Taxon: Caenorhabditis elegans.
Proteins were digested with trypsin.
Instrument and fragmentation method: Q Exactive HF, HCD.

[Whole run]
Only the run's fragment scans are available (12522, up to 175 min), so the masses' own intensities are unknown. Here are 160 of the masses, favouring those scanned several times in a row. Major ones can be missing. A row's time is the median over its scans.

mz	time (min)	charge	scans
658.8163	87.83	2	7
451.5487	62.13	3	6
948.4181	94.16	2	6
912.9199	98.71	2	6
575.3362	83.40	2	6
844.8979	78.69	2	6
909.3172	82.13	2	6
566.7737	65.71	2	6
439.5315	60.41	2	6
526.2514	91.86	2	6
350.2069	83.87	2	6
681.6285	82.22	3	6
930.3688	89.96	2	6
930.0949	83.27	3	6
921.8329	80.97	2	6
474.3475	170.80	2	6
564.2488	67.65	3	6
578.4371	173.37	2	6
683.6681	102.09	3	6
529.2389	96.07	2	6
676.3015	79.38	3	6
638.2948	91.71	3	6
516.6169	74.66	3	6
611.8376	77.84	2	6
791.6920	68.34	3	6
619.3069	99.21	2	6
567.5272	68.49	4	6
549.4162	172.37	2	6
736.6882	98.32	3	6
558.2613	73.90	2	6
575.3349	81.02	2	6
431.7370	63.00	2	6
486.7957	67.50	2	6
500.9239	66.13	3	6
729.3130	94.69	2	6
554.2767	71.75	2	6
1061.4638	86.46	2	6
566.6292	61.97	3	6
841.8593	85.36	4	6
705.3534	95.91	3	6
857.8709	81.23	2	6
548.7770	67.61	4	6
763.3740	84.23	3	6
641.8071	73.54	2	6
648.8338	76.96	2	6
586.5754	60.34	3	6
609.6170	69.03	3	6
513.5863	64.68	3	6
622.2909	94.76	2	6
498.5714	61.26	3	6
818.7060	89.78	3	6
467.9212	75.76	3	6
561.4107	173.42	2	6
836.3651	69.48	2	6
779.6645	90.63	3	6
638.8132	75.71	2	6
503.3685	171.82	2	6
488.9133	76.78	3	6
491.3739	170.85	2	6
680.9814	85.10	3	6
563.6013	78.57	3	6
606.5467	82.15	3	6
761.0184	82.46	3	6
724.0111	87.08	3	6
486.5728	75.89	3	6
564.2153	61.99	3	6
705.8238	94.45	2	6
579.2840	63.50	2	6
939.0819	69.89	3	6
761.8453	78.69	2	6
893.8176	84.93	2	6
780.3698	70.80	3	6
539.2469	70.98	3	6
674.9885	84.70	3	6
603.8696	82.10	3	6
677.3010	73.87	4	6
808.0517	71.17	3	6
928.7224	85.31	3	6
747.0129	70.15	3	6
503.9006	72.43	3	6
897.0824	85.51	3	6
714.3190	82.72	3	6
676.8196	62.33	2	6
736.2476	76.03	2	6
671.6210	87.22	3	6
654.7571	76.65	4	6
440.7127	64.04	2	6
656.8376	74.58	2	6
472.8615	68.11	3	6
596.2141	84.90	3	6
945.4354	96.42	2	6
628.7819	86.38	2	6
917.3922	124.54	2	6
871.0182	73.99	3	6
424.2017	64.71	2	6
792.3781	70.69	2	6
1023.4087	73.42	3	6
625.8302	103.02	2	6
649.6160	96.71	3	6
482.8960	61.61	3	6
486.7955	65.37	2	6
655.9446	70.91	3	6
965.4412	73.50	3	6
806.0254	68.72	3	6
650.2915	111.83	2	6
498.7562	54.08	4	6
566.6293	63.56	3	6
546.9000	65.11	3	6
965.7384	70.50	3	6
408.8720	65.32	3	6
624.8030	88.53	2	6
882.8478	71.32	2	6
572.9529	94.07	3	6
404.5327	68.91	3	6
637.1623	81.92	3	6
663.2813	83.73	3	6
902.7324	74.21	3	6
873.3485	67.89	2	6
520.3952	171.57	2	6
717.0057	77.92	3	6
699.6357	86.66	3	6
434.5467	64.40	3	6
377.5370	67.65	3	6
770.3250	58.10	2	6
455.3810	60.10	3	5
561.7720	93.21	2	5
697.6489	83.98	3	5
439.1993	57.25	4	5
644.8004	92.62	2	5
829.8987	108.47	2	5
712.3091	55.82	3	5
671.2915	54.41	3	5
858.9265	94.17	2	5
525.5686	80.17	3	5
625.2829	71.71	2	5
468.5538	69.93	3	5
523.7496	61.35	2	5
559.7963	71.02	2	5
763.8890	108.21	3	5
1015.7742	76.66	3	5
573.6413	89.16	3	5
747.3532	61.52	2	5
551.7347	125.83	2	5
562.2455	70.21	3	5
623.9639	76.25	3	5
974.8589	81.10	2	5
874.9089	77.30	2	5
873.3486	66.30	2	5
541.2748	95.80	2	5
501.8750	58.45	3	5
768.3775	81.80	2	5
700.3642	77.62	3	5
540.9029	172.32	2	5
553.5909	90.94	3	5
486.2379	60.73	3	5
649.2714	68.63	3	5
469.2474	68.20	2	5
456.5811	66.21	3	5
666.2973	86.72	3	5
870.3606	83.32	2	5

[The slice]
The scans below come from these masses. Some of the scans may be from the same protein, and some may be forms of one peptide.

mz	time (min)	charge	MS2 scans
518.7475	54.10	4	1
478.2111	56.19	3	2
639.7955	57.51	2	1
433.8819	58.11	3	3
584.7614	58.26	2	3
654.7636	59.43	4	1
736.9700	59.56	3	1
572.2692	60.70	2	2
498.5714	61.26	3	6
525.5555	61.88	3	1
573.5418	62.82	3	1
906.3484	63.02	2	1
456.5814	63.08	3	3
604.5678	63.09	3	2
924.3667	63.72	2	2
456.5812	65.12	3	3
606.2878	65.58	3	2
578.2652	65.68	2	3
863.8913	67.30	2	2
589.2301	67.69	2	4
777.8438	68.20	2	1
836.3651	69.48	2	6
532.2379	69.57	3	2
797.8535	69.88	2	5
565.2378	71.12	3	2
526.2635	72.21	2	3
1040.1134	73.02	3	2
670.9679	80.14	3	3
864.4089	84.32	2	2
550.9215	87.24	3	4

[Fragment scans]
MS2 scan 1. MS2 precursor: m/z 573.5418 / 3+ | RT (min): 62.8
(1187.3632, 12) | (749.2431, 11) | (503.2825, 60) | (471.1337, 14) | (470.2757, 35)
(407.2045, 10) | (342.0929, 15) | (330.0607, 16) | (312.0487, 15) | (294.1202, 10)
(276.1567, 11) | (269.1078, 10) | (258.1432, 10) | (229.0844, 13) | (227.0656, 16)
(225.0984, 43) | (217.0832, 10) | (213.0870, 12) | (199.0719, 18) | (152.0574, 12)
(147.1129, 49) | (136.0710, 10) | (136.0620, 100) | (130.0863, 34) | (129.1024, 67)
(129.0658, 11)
Ranking: unidentified

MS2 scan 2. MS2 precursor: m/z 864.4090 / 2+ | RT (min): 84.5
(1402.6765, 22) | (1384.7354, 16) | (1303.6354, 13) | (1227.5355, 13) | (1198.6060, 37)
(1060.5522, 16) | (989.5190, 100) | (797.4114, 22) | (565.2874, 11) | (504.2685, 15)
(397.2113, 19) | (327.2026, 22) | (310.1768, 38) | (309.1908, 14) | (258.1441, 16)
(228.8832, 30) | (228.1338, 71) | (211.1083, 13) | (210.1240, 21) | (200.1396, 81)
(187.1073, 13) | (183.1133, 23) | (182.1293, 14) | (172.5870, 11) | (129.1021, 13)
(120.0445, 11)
Ranking:
  QVVSSS[Phospho]APTSSIDIEK (moderate)
  QVVSS[Phospho]SAPTSSIDIEK (very weak)
Positional isomers that this scan does not fully resolve.
Fragment annotation for the first candidate:
989.52 → y9
200.14 → a2
228.13 → b2
310.18 → b3-NH3
327.20 → b3
210.12 → b2-H2O
397.21 → b4-NH3
1060.55 → y10
258.14 → y2-H2O
504.27 → y4
309.19 → b3-H2O
211.11 → b2-NH3
129.10 → y1-H2O
1303.64 → y13-H3PO4
1227.54 → y11
187.11 → internal-VS
565.29 → y11-H3PO4^2

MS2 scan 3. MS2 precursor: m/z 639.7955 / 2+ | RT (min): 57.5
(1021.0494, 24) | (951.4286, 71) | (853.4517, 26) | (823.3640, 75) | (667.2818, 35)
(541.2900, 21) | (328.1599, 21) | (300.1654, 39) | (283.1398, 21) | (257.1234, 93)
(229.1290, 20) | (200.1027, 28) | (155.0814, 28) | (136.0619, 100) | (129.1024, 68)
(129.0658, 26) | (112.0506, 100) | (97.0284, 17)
Ranking:
  GAAGAGAGVAANS[Phospho]PK (strong)
Fragment annotation:
257.12 → b4
823.36 → y8
951.43 → y10
129.10 → y1-H2O
300.17 → a5
667.28 → y6
200.10 → b3
129.07 → b2
853.45 → y10-H3PO4
328.16 → b5
229.13 → a4

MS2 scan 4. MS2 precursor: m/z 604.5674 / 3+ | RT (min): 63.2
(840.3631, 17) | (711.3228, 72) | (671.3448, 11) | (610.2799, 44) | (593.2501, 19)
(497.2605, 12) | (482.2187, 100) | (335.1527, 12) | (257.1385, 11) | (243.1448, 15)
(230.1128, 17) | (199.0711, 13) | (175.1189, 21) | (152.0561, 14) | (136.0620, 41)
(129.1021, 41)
Ranking:
  KNS[Phospho]ESSDGSETQFC[Carbamidomethyl]R (very weak)
  KNSESS[Phospho]DGSETQFC[Carbamidomethyl]R (very weak)
  KNSES[Phospho]SDGSETQFC[Carbamidomethyl]R (very weak)
  KNSESSDGS[Phospho]ETQFC[Carbamidomethyl]R (very weak)
Positional isomers that this scan does not fully resolve.
Fragment annotation for the first candidate:
482.22 → y3
711.32 → y5
610.28 → y4
175.12 → y1
593.25 → y4-NH3
840.36 → y6
230.11 → internal-TQ
243.14 → b2
335.15 → y2

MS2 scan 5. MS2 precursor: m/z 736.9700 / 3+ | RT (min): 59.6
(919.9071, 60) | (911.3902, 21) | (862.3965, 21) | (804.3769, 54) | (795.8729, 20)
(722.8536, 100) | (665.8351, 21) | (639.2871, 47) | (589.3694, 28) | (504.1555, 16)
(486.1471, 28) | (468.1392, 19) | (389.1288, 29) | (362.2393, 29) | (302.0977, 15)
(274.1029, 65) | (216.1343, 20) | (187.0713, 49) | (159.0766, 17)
Ranking:
  SGEDDYNS[Phospho]DDEANKNLSKK (strong)
Fragment annotation:
722.85 → y13-H3PO4^2
274.10 → b3
804.38 → y14-H3PO4^2
187.07 → internal-GE
362.24 → y3
389.13 → b4
589.37 → y5
486.15 → b5-H2O
665.84 → y12-H3PO4^2
216.13 → internal-SK
159.08 → internal-GE-CO
504.16 → b5
302.10 → internal-GED

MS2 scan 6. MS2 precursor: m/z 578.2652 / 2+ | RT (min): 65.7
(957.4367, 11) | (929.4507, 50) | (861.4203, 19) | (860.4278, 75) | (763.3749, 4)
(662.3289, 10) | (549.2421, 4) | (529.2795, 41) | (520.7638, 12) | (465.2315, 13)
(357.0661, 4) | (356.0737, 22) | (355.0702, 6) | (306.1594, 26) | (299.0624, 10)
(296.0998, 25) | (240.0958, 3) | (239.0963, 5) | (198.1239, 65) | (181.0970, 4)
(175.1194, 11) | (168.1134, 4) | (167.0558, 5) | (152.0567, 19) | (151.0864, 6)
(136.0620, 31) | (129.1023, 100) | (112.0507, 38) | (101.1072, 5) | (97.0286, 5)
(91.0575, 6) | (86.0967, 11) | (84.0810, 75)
Ranking:
  KS[Phospho]PTLNEMR (very strong)
Fragment annotation:
84.08 → imm(K-NH3)
860.43 → y7
198.12 → b2-H3PO4
929.45 → y8-H3PO4
529.28 → prec-H3PO4^2
306.16 → y2
296.10 → b2
465.23 → y8-H3PO4^2
175.12 → y1
86.10 → imm(L/I)
662.33 → y5
101.11 → a1
549.24 → y4
763.37 → y6

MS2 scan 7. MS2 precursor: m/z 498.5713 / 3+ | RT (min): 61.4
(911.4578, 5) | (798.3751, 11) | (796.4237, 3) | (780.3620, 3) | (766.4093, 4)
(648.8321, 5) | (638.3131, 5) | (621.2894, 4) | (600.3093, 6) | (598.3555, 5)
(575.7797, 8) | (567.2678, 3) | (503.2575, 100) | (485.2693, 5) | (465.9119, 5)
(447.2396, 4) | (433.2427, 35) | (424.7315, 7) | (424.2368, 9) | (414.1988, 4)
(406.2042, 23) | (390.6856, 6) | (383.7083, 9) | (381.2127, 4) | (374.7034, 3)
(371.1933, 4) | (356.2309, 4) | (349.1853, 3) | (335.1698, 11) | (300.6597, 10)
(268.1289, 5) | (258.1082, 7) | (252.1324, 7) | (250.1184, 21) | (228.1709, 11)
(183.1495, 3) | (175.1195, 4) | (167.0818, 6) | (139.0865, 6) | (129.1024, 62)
Ranking:
  VKQEIES[Phospho]PPGSSR (very strong)
Fragment annotation:
503.26 → y5
406.20 → y4
228.17 → b2
798.38 → y8-H3PO4
335.17 → y7-H3PO4^2
300.66 → y6^2
252.13 → y5^2
258.11 → internal-QE
600.31 → y6
485.27 → b4
598.36 → b5
465.91 → prec-H3PO4^3
911.46 → y9-H3PO4
648.83 → y12-H3PO4^2
371.19 → internal-QEI
356.23 → b3
175.12 → y1
447.24 → b8-H3PO4^2
349.19 → y3
796.42 → b7-H3PO4

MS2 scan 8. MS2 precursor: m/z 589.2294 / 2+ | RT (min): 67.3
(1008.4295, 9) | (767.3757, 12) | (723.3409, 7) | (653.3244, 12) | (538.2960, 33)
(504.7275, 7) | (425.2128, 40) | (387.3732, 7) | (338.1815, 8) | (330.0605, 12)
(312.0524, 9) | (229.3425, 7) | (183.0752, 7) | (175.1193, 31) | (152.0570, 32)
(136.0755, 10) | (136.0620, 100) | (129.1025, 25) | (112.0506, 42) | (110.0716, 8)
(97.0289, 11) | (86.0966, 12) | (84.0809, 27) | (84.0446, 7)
Ranking:
  AGS[Phospho]DNDLSYR (very strong)
Fragment annotation:
425.21 → y3
538.30 → y4
175.12 → y1
653.32 → y5
767.38 → y6
86.10 → imm(L/I)
136.08 → imm(Y)
1008.43 → y9-H3PO4
338.18 → y2
504.73 → y9-H3PO4^2

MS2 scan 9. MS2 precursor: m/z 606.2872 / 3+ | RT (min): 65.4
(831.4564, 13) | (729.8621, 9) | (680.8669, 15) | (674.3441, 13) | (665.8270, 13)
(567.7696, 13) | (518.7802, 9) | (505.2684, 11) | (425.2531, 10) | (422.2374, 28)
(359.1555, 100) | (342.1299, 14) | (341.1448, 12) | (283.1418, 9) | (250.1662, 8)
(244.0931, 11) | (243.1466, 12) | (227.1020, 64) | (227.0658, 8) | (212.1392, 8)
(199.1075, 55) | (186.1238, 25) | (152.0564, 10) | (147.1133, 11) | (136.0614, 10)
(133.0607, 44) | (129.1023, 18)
Ranking:
  KNS[Phospho]IKEQEPPVQPEN (strong)
Fragment annotation:
359.16 → y3
227.10 → internal-EP
199.11 → internal-EP-CO
133.06 → y1
680.87 → b12-H3PO4^2
342.13 → y3-NH3
665.83 → b11^2
567.77 → b9^2
341.14 → y3-H2O
243.15 → b2
244.09 → y2-H2O
425.25 → b4-H3PO4
518.78 → b9-H3PO4^2
729.86 → b12^2

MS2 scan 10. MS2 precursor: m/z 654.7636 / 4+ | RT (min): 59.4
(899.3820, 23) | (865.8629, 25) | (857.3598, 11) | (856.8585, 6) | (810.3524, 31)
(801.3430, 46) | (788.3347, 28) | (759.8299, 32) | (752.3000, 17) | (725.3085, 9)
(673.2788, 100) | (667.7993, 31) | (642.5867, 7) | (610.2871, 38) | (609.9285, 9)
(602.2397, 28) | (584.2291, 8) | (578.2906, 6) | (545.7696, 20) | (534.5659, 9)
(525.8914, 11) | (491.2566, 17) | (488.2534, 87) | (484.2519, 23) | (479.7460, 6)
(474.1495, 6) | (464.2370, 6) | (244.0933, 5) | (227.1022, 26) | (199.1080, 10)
Ranking:
  KNEDDAPETS[Phospho]DDEDQRAETAGSR (moderate)
  KNEDDAPET[Phospho]SDDEDQRAETAGSR (very weak)
Positional isomers that this scan does not fully resolve.
Fragment annotation for the first candidate:
673.28 → b6
488.25 → y9^2
610.29 → y11^2
759.83 → y14-H3PO4^2
667.80 → y12^2
810.35 → y15-H3PO4^2
602.24 → b5
227.10 → internal-PE
899.38 → b8
545.77 → y10^2
491.26 → y5
199.11 → internal-PE-CO
725.31 → y13^2
584.23 → b5-H2O
479.75 → y9-NH3^2
474.15 → internal-NEDD
244.09 → internal-NE

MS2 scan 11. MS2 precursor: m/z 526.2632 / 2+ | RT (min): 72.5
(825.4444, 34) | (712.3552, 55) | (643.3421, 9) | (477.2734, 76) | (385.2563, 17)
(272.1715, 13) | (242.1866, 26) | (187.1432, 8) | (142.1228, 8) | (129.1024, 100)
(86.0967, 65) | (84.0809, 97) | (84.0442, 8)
Ranking:
  KIS[Phospho]EELPR (very strong)
Fragment annotation:
84.08 → imm(K-NH3)
477.27 → prec-H3PO4^2
86.10 → imm(L/I)
712.36 → y6-H3PO4
825.44 → y7-H3PO4
242.19 → b2
385.26 → y3
272.17 → y2
643.34 → y5
84.04 → imm(E-H2O)

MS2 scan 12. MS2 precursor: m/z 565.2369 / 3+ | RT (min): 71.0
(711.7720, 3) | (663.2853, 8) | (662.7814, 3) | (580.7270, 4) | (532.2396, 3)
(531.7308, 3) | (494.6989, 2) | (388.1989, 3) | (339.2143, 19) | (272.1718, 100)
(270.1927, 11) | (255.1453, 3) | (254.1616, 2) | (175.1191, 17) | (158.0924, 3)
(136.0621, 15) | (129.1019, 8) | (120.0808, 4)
Ranking:
  RLS[Phospho]PSHDDGDFDPR (strong)
  RLSPS[Phospho]HDDGDFDPR (very weak)
Positional isomers that this scan does not fully resolve.
Fragment annotation for the first candidate:
272.17 → y2
339.21 → b3-H3PO4
175.12 → y1
270.19 → b2
120.08 → imm(F)
580.73 → b10^2
531.73 → b10-H3PO4^2
711.77 → b12^2
662.78 → b12-H3PO4^2
255.15 → y2-NH3
388.20 → b7-H3PO4^2
158.09 → y1-NH3
254.16 → y2-H2O
494.70 → b8^2

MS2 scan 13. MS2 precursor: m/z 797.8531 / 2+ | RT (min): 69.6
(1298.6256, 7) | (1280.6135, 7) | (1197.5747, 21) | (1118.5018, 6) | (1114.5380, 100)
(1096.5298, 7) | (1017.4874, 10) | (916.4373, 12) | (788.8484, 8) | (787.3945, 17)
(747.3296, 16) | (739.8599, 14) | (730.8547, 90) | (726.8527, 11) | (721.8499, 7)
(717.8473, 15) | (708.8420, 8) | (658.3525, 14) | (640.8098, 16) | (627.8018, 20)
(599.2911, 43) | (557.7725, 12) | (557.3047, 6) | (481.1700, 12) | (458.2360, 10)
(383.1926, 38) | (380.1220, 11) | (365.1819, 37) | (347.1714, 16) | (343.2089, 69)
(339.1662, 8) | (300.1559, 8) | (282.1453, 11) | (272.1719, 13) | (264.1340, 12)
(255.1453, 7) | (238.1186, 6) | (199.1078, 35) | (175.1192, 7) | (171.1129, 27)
Ranking:
  TPTT[Phospho]PTEETVDAPR (very strong)
Fragment annotation:
1114.54 → y10
343.21 → y3
599.29 → y11-H3PO4^2
383.19 → b4-H3PO4
199.11 → b2
171.11 → a2
1197.57 → y11-H3PO4
787.39 → y7
747.33 → y13^2
658.35 → y6
272.17 → y2
916.44 → y8
481.17 → b4
557.77 → y10^2
380.12 → internal-PTT[Phospho]
282.15 → b3-H2O
1017.49 → y9
458.24 → y4
300.16 → b3
788.85 → prec-H2O^2
1096.53 → y10-H2O
175.12 → y1
255.15 → y2-NH3
1298.63 → y12-H3PO4
557.30 → y5

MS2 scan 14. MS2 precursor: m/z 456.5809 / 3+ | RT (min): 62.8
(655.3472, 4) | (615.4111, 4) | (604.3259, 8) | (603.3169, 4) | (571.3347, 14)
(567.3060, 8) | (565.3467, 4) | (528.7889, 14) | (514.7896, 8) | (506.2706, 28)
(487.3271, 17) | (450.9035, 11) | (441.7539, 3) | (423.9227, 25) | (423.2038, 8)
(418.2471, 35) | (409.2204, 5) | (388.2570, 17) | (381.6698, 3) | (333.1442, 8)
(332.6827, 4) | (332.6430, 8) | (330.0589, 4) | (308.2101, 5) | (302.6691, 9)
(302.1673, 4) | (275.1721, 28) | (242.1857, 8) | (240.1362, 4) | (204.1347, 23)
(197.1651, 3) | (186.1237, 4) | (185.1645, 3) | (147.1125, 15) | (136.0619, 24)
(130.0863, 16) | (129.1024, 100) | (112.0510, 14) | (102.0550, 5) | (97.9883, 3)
Ranking:
  KIS[Phospho]QSEKVIAGK (moderate)
  KISQS[Phospho]EKVIAGK (very weak)
Positional isomers that this scan does not fully resolve.
Fragment annotation for the first candidate:
129.10 → y1-H2O
275.17 → y3
423.92 → prec-H3PO4^3
204.13 → y2
388.26 → y4
487.33 → y5
130.09 → y1-NH3
147.11 → y1
571.33 → y11-H3PO4^2
450.90 → prec-NH3^3
514.79 → y10-H3PO4^2
242.19 → b2
102.06 → imm(E)
308.21 → y6^2
186.12 → y2-H2O
615.41 → y6
655.35 → b6-H3PO4
441.75 → b8-H3PO4^2

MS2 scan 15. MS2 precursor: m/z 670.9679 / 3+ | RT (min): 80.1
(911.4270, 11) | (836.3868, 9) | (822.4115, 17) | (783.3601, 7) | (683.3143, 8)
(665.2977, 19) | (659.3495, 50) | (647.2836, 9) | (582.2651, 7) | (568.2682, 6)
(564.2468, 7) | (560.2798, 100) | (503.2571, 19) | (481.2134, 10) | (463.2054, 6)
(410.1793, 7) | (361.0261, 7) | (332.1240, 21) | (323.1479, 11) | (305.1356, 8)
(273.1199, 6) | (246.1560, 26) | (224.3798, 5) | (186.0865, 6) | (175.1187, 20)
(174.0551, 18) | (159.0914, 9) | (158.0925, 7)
Ranking: no confident match

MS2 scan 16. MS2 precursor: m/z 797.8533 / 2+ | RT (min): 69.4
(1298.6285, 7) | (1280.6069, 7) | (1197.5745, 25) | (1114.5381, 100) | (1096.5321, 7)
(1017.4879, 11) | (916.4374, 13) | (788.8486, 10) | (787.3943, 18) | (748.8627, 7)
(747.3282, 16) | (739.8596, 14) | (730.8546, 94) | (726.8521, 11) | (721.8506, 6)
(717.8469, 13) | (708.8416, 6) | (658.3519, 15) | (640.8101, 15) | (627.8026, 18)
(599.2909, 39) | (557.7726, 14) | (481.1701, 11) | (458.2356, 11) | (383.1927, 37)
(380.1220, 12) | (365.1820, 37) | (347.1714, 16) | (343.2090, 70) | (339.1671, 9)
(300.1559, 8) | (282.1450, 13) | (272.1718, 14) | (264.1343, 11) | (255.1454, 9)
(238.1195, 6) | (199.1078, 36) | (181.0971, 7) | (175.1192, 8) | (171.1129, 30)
The same precursor as scan 13 and at about the same time. Recurring here: scan 13's y4, y6, y7, y8, y9, y10, y10^2 and y13^2.
Ranking:
  TPTT[Phospho]PTEETVDAPR (very strong)
Fragment annotation:
1114.54 → y10
343.21 → y3
599.29 → y11-H3PO4^2
383.19 → b4-H3PO4
199.11 → b2
171.11 → a2
1197.57 → y11-H3PO4
787.39 → y7
747.33 → y13^2
658.35 → y6
272.17 → y2
557.77 → y10^2
916.44 → y8
282.15 → b3-H2O
380.12 → internal-PTT[Phospho]
458.24 → y4
481.17 → b4
1017.49 → y9
788.85 → prec-H2O^2
255.15 → y2-NH3
175.12 → y1
300.16 → b3
1298.63 → y12-H3PO4
1096.53 → y10-H2O
748.86 → prec-H3PO4^2
181.10 → b2-H2O

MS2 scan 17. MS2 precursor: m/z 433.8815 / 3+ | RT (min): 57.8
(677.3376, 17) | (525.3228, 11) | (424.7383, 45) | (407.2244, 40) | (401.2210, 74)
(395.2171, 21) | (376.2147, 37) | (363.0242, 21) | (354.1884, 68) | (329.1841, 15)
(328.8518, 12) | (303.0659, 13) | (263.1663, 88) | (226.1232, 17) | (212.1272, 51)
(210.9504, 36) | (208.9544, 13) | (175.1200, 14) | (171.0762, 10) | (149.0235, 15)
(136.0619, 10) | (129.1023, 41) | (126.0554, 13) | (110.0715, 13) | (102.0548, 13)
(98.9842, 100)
Ranking:
  RGAS[Phospho]PPEPPRR (moderate)
Fragment annotation:
263.17 → y4^2
401.22 → prec-H3PO4^3
354.19 → b4-H3PO4
424.74 → y7^2
376.21 → y6^2
226.12 → b5-H3PO4^2
677.34 → b7-H3PO4
175.12 → y1
102.05 → imm(E)
525.32 → y4

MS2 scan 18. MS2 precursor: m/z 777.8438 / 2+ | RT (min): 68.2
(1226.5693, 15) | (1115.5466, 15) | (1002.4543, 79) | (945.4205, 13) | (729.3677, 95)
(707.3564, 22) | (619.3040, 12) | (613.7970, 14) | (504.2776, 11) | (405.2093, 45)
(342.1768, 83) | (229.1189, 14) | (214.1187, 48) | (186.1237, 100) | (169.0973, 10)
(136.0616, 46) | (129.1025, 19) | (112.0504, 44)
Ranking:
  NVQIGS[Phospho]QEDVGNSK (very strong)
Fragment annotation:
186.12 → a2
342.18 → b3
1002.45 → y10-H3PO4
214.12 → b2
405.21 → y4
129.10 → y1-H2O
945.42 → y9-H3PO4
619.30 → y6
504.28 → y5

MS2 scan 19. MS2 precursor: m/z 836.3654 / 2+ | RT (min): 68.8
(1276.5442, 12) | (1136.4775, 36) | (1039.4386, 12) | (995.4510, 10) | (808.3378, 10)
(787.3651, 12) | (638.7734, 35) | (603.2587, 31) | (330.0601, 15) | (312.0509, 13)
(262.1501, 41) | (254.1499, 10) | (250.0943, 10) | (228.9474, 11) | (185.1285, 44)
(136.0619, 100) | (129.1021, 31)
Ranking:
  LAIAS[Phospho]PSGSSQSEDSR (strong)
Fragment annotation:
185.13 → b2
262.15 → y2
1136.48 → y11
638.77 → y13-H3PO4^2
603.26 → y12-H3PO4^2
787.37 → prec-H3PO4^2
1039.44 → y10
1276.54 → y13-H3PO4
808.34 → y7

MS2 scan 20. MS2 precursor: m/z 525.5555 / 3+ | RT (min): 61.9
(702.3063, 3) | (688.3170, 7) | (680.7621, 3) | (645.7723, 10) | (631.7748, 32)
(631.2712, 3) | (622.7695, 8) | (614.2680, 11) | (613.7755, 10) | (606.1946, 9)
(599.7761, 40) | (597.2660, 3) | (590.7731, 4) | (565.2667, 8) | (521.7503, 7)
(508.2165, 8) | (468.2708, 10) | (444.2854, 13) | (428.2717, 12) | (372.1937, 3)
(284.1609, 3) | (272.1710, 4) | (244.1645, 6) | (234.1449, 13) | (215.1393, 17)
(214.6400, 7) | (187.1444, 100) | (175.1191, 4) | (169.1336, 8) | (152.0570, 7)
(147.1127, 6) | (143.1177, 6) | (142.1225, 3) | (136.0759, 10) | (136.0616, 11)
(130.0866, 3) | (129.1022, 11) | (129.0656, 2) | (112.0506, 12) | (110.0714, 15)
Ranking:
  TLS[Phospho]SSM[Oxidation]EEADRPR (strong)
Fragment annotation:
187.14 → a2
631.77 → y11-H3PO4^2
215.14 → b2
428.27 → y3
565.27 → y10-CH4SO^2
688.32 → y12-H3PO4^2
214.64 → y3^2
175.12 → y1
272.17 → y2
372.19 → y6^2
284.16 → b3-H3PO4
680.76 → y11^2
597.27 → y10^2

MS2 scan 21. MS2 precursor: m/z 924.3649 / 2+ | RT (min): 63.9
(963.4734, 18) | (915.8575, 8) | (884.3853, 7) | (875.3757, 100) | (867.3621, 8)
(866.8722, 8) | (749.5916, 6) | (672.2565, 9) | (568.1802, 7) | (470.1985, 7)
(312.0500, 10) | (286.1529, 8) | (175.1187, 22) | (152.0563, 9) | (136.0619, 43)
Ranking:
  RES[Phospho]DSDDSQNSC[Carbamidomethyl]VLR (moderate)
  RESDS[Phospho]DDSQNSC[Carbamidomethyl]VLR (very weak)
Positional isomers that this scan does not fully resolve.
Fragment annotation for the first candidate:
875.38 → prec-H3PO4^2
175.12 → y1
963.47 → y8
672.26 → b6-H3PO4
915.86 → prec-NH3^2
286.15 → b2
470.20 → b4-H3PO4
568.18 → b4

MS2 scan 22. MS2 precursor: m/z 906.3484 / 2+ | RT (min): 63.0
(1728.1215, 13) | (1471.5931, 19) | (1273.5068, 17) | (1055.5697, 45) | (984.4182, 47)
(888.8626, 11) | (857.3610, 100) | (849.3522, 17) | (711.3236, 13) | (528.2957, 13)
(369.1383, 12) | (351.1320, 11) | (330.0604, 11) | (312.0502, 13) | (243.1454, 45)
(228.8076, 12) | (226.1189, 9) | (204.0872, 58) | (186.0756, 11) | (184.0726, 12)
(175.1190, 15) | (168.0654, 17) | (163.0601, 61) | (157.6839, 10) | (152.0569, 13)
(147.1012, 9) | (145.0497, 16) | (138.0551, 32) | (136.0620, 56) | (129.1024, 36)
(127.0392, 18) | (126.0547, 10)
Ranking:
  KNS[Phospho]ESSDGSETQFC[Carbamidomethyl]R (strong)
Fragment annotation:
857.36 → prec-H3PO4^2
984.42 → y8
243.15 → b2
1273.51 → y11
175.12 → y1
711.32 → y5
226.12 → b2-NH3

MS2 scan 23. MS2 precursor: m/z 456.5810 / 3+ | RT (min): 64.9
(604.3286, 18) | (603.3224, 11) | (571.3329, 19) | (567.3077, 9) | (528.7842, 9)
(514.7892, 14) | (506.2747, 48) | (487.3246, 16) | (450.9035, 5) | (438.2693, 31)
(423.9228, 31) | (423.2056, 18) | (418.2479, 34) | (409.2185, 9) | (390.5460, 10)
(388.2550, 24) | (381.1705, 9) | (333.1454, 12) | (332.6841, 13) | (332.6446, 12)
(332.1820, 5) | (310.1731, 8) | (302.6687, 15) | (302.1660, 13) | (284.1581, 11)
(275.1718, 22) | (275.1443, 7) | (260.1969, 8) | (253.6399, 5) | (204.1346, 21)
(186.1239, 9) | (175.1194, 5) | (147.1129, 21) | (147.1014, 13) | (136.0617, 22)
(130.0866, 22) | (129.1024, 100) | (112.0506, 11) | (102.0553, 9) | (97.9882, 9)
Ranking:
  KISQS[Phospho]EKVIAGK (weak)
  KIS[Phospho]QSEKVIAGK (weak)
Positional isomers that this scan does not fully resolve.
Fragment annotation for the first candidate:
129.10 → y1-H2O
423.92 → prec-H3PO4^3
388.26 → y4
130.09 → y1-NH3
275.17 → y3
204.13 → y2
147.11 → y1
571.33 → y11-H3PO4^2
487.32 → y5
514.79 → y10-H3PO4^2
102.06 → imm(E)
186.12 → y2-H2O
450.90 → prec-NH3^3

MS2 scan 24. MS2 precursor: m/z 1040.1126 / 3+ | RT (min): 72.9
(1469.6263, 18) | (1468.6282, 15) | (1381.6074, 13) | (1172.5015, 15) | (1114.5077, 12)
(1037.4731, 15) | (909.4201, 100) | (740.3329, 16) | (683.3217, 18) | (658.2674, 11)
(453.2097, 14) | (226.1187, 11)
Ranking:
  EAEASTSVPQASS[Phospho]PDISSQEQPESSTSSSK (weak)
  EAEASTSVPQAS[Phospho]SPDISSQEQPESSTSSSK (very weak)
Positional isomers that this scan does not fully resolve.
Fragment annotation for the first candidate:
909.42 → y9
1469.63 → y14 isotope
683.32 → y7
1468.63 → y14
1037.47 → y10
1172.50 → y22^2
1381.61 → y13
658.27 → b7-H2O
226.12 → internal-PQ

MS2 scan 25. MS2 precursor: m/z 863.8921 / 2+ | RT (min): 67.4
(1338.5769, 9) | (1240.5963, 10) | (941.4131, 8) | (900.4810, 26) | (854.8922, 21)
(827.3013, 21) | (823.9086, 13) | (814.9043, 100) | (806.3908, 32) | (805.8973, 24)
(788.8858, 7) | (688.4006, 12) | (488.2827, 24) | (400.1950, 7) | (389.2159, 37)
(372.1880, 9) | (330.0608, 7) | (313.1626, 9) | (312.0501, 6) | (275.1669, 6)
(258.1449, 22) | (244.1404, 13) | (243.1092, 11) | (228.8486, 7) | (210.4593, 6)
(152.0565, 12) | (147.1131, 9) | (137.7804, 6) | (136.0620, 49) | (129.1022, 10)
Ranking:
  RSS[Phospho]SNTNPDSLVNQK (weak)
  RSSS[Phospho]NTNPDSLVNQK (very weak)
  RS[Phospho]SSNTNPDSLVNQK (very weak)
  RSSSNT[Phospho]NPDSLVNQK (very weak)
Positional isomers that this scan does not fully resolve.
Fragment annotation for the first candidate:
814.90 → prec-H3PO4^2
389.22 → y3
900.48 → y8
488.28 → y4
258.14 → y2-NH3
827.30 → b7
854.89 → prec-H2O^2
244.14 → b2
688.40 → y6
243.11 → internal-NQ
129.10 → y1-H2O
1240.60 → b12-H3PO4
147.11 → y1
1338.58 → b12
372.19 → y3-NH3
313.16 → b3-H3PO4
941.41 → b9-H3PO4
400.20 → b4-H3PO4
275.17 → y2

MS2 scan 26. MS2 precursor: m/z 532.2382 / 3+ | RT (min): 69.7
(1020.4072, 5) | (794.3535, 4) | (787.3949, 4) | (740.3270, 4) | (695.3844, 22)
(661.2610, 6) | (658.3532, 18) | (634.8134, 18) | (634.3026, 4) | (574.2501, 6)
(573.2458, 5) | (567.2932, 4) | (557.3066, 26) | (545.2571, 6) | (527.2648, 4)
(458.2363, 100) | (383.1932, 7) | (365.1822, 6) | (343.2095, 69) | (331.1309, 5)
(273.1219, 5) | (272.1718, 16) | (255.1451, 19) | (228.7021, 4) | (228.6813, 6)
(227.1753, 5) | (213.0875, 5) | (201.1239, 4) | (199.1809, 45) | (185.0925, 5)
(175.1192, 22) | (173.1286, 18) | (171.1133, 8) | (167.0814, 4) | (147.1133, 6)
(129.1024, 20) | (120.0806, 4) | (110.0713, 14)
The same neutral mass as scan 16, in a different charge state and at about the same time. A modification may sit on another residue here, which would move the fragments between the two sites. The peaks in common include scan 16's y1, y2, y3, y4, y6 and y7.
Ranking:
  T[Phospho]PTTPTEETVDAPR (weak)
  TPTT[Phospho]PTEETVDAPR (very weak)
  TPT[Phospho]TPTEETVDAPR (very weak)
Positional isomers that this scan does not fully resolve.
Fragment annotation for the first candidate:
458.24 → y4
343.21 → y3
557.31 → y5
175.12 → y1
255.15 → y2-NH3
173.13 → internal-TV-CO
658.35 → y6
272.17 → y2
383.19 → b4-H3PO4
661.26 → b6-H2O
787.39 → y7
201.12 → internal-TV

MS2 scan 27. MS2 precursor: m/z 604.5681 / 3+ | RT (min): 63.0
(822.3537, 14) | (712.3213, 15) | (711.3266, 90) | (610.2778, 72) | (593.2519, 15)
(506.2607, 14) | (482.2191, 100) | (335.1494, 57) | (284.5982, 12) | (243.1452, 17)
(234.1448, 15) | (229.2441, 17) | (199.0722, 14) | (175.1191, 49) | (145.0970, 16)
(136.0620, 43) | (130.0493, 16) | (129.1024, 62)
Ranking:
  KNS[Phospho]ESSDGSETQFC[Carbamidomethyl]R (very weak)
  KNSESS[Phospho]DGSETQFC[Carbamidomethyl]R (very weak)
  KNSES[Phospho]SDGSETQFC[Carbamidomethyl]R (very weak)
  KNSESSDGS[Phospho]ETQFC[Carbamidomethyl]R (very weak)
Positional isomers that this scan does not fully resolve.
Fragment annotation for the first candidate:
482.22 → y3
711.33 → y5
610.28 → y4
335.15 → y2
175.12 → y1
243.15 → b2
593.25 → y4-NH3
822.35 → y6-H2O

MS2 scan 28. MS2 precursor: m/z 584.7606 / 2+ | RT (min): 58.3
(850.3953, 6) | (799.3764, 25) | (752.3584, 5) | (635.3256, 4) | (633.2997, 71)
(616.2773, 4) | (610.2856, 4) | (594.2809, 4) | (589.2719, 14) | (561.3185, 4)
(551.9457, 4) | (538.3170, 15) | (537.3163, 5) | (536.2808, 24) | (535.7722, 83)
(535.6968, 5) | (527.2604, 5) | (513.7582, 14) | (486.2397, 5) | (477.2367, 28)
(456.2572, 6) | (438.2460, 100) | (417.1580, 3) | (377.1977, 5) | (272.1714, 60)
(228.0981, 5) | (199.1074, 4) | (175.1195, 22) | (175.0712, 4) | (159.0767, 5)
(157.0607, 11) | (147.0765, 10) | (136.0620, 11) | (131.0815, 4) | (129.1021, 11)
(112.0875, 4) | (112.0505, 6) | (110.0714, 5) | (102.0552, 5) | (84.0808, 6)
Ranking:
  TPYRDPS[Phospho]PR (very strong)
Fragment annotation:
438.25 → y4-H3PO4
535.77 → prec-H3PO4^2
633.30 → b5
272.17 → y2
799.38 → b7-H3PO4
175.12 → y1
616.28 → b5-NH3
199.11 → b2
112.09 → imm(R-NH3)

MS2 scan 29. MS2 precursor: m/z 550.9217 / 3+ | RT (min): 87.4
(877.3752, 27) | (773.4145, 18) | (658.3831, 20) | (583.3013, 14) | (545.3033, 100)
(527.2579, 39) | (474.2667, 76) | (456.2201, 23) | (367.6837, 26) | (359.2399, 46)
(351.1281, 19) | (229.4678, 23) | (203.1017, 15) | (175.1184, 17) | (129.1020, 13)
Ranking:
  SRPDASS[Phospho]PDLADLAR (strong)
  SRPDAS[Phospho]SPDLADLAR (very weak)
Positional isomers that this scan does not fully resolve.
Fragment annotation for the first candidate:
545.30 → y5
474.27 → y4
359.24 → y3
527.26 → b5
456.22 → b4
658.38 → y6
773.41 → y7
175.12 → y1

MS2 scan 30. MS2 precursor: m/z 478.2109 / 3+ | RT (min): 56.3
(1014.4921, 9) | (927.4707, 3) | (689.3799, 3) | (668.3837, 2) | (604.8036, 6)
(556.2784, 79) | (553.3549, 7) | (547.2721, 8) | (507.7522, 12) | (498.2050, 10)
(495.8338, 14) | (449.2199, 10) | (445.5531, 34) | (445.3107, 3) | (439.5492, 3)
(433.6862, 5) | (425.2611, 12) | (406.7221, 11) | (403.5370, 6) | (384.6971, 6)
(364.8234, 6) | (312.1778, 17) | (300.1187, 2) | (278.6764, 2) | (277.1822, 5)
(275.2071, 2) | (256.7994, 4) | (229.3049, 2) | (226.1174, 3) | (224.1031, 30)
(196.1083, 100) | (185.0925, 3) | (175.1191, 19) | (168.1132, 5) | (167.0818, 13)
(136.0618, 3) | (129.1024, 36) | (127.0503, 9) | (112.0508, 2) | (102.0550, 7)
Ranking:
  GS[Phospho]PPSDGSDKIHR (very strong)
Fragment annotation:
556.28 → y10^2
445.55 → prec-H3PO4^3
224.10 → b3-H3PO4
175.12 → y1
312.18 → y2
167.08 → internal-PS-H2O
425.26 → y3
507.75 → y9^2
406.72 → y7^2
127.05 → b2-H3PO4
1014.49 → y9
547.27 → y10-H2O^2
553.35 → y4
403.54 → y11^3
604.80 → y11^2
277.18 → y4^2
927.47 → y8
185.09 → internal-PS
668.38 → y5
300.12 → internal-PSD

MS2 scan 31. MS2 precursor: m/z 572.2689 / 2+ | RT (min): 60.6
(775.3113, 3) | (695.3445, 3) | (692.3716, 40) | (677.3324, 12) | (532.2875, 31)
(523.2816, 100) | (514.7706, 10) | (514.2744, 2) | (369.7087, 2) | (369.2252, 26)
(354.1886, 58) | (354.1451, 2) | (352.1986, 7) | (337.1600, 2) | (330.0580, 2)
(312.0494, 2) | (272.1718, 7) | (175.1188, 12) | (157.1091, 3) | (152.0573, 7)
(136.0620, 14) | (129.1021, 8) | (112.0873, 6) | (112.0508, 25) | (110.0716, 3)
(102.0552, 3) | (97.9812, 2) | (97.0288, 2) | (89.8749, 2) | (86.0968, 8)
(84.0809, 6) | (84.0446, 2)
Ranking:
  RGAS[Phospho]PPEPPR (strong)
Fragment annotation:
523.28 → prec-H3PO4^2
354.19 → b4-H3PO4
692.37 → y6
369.23 → y3
175.12 → y1
677.33 → b7-H3PO4
352.20 → y3-NH3
272.17 → y2
112.09 → imm(R-NH3)
102.06 → imm(E)
775.31 → b7
157.11 → y1-H2O
84.04 → imm(E-H2O)

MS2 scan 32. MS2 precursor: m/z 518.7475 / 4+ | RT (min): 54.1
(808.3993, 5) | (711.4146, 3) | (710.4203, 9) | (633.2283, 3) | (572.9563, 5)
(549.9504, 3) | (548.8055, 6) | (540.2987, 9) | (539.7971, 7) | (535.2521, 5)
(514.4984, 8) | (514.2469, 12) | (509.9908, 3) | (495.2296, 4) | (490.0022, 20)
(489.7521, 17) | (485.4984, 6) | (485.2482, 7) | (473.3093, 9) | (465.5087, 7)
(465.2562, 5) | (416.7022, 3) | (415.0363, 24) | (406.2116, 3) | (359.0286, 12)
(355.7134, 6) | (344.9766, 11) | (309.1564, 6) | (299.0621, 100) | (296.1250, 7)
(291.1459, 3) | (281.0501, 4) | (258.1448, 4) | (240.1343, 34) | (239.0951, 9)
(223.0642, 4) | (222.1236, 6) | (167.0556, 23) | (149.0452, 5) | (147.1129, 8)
Ranking:
  KEPSTSVKPVS[Phospho]DPS[Phospho]PTKK (very weak)
  KEPSTS[Phospho]VKPVSDPS[Phospho]PTKK (very weak)
  KEPS[Phospho]TSVKPVSDPS[Phospho]PTKK (very weak)
  KEPST[Phospho]SVKPVSDPS[Phospho]PTKK (very weak)
Positional isomers that this scan does not fully resolve.
Fragment annotation for the first candidate:
240.13 → b2-H2O
514.25 → prec-H2O^4
473.31 → y4
147.11 → y1
514.50 → prec-NH3^4
258.14 → b2

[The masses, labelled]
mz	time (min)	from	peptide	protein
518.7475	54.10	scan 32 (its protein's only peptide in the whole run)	KEPSTSVKPVS[Phospho]DPS[Phospho]PTKK (only a guess)	Titin-like (Q20007), if the peptide is right (rests on one peptide)
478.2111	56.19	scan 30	GS[Phospho]PPSDGSDKIHR	hlh-30
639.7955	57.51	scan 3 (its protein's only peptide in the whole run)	GAAGAGAGVAANS[Phospho]PK	Uncharacterized protein (O76717) (rests on one peptide)
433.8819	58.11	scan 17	RGAS[Phospho]PPEPPRR (uncertain)	phm-2, if the peptide is right
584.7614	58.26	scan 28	TPYRDPS[Phospho]PR	rsd-6
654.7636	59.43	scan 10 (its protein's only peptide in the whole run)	KNEDDAPETS[Phospho]DDEDQRAETAGSR (site uncertain)	Brix domain-containing protein (H2L0R7) (rests on one peptide)
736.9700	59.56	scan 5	SGEDDYNS[Phospho]DDEANKNLSKK	sftb-2
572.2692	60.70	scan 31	RGAS[Phospho]PPEPPR	phm-2
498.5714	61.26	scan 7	VKQEIES[Phospho]PPGSSR	C06A6.2
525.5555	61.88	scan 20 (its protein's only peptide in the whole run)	TLS[Phospho]SSM[Oxidation]EEADRPR	ZK1073.1 (rests on one peptide)
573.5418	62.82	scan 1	unknown	-
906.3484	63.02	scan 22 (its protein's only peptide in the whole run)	KNS[Phospho]ESSDGSETQFC[Carbamidomethyl]R	rbg-2 (rests on one peptide)
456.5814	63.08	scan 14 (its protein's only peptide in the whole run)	KIS[Phospho]QSEKVIAGK (site uncertain)	rpl-19 (rests on one peptide)
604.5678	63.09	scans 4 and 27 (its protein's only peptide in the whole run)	KNS[Phospho]ESSDGSETQFC[Carbamidomethyl]R (site uncertain)	rbg-2 (rests on one peptide)
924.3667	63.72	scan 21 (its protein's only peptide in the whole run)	RES[Phospho]DSDDSQNSC[Carbamidomethyl]VLR (site uncertain)	ipp-5 (rests on one peptide)
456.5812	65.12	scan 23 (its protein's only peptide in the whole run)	KISQS[Phospho]EKVIAGK (site uncertain)	rpl-19 (rests on one peptide)
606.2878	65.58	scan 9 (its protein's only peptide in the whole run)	KNS[Phospho]IKEQEPPVQPEN	snpn-1 (rests on one peptide)
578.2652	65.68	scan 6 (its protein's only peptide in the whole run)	KS[Phospho]PTLNEMR	epn-1 (rests on one peptide)
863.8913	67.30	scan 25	RSS[Phospho]SNTNPDSLVNQK (site uncertain)	lin-33
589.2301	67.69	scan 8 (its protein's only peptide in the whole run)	AGS[Phospho]DNDLSYR	PID domain-containing protein (H2KZA6) (rests on one peptide)
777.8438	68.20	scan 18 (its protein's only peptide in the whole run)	NVQIGS[Phospho]QEDVGNSK	mel-46 (rests on one peptide)
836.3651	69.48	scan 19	LAIAS[Phospho]PSGSSQSEDSR	C06A6.2
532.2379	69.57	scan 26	T[Phospho]PTTPTEETVDAPR (site uncertain)	F15G9.1
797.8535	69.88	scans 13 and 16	TPTT[Phospho]PTEETVDAPR	F15G9.1
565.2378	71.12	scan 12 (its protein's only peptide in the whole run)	RLS[Phospho]PSHDDGDFDPR (site uncertain)	C3H1-type domain-containing protein (Q22805) (rests on one peptide)
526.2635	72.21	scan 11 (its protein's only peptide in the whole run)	KIS[Phospho]EELPR	octr-1 (rests on one peptide)
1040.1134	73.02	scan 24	EAEASTSVPQASS[Phospho]PDISSQEQPESSTSSSK (only a guess)	cec-10, if the peptide is right
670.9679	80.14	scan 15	unknown	-
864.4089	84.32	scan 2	QVVSSS[Phospho]APTSSIDIEK (site uncertain)	hlh-30
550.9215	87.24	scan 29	SRPDASS[Phospho]PDLADLAR (site uncertain)	rsd-6

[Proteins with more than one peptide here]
- Scans 2 and 30: 2 peptides of Helix-loop-helix protein 30 (hlh-30, H2KZZ2). These scans cover residues 125-137 and 222-237 of its 524 residues.
- Scans 7 and 19: 2 peptides of MADF domain-containing protein (C06A6.2, H2KYH8). These scans cover residues 367-382 and 461-473 of its 666 residues.
- Scans 28 and 29: 2 peptides of Tudor domain-containing protein (rsd-6, Q19491). These scans cover residues 207-215 and 281-295 of its 689 residues.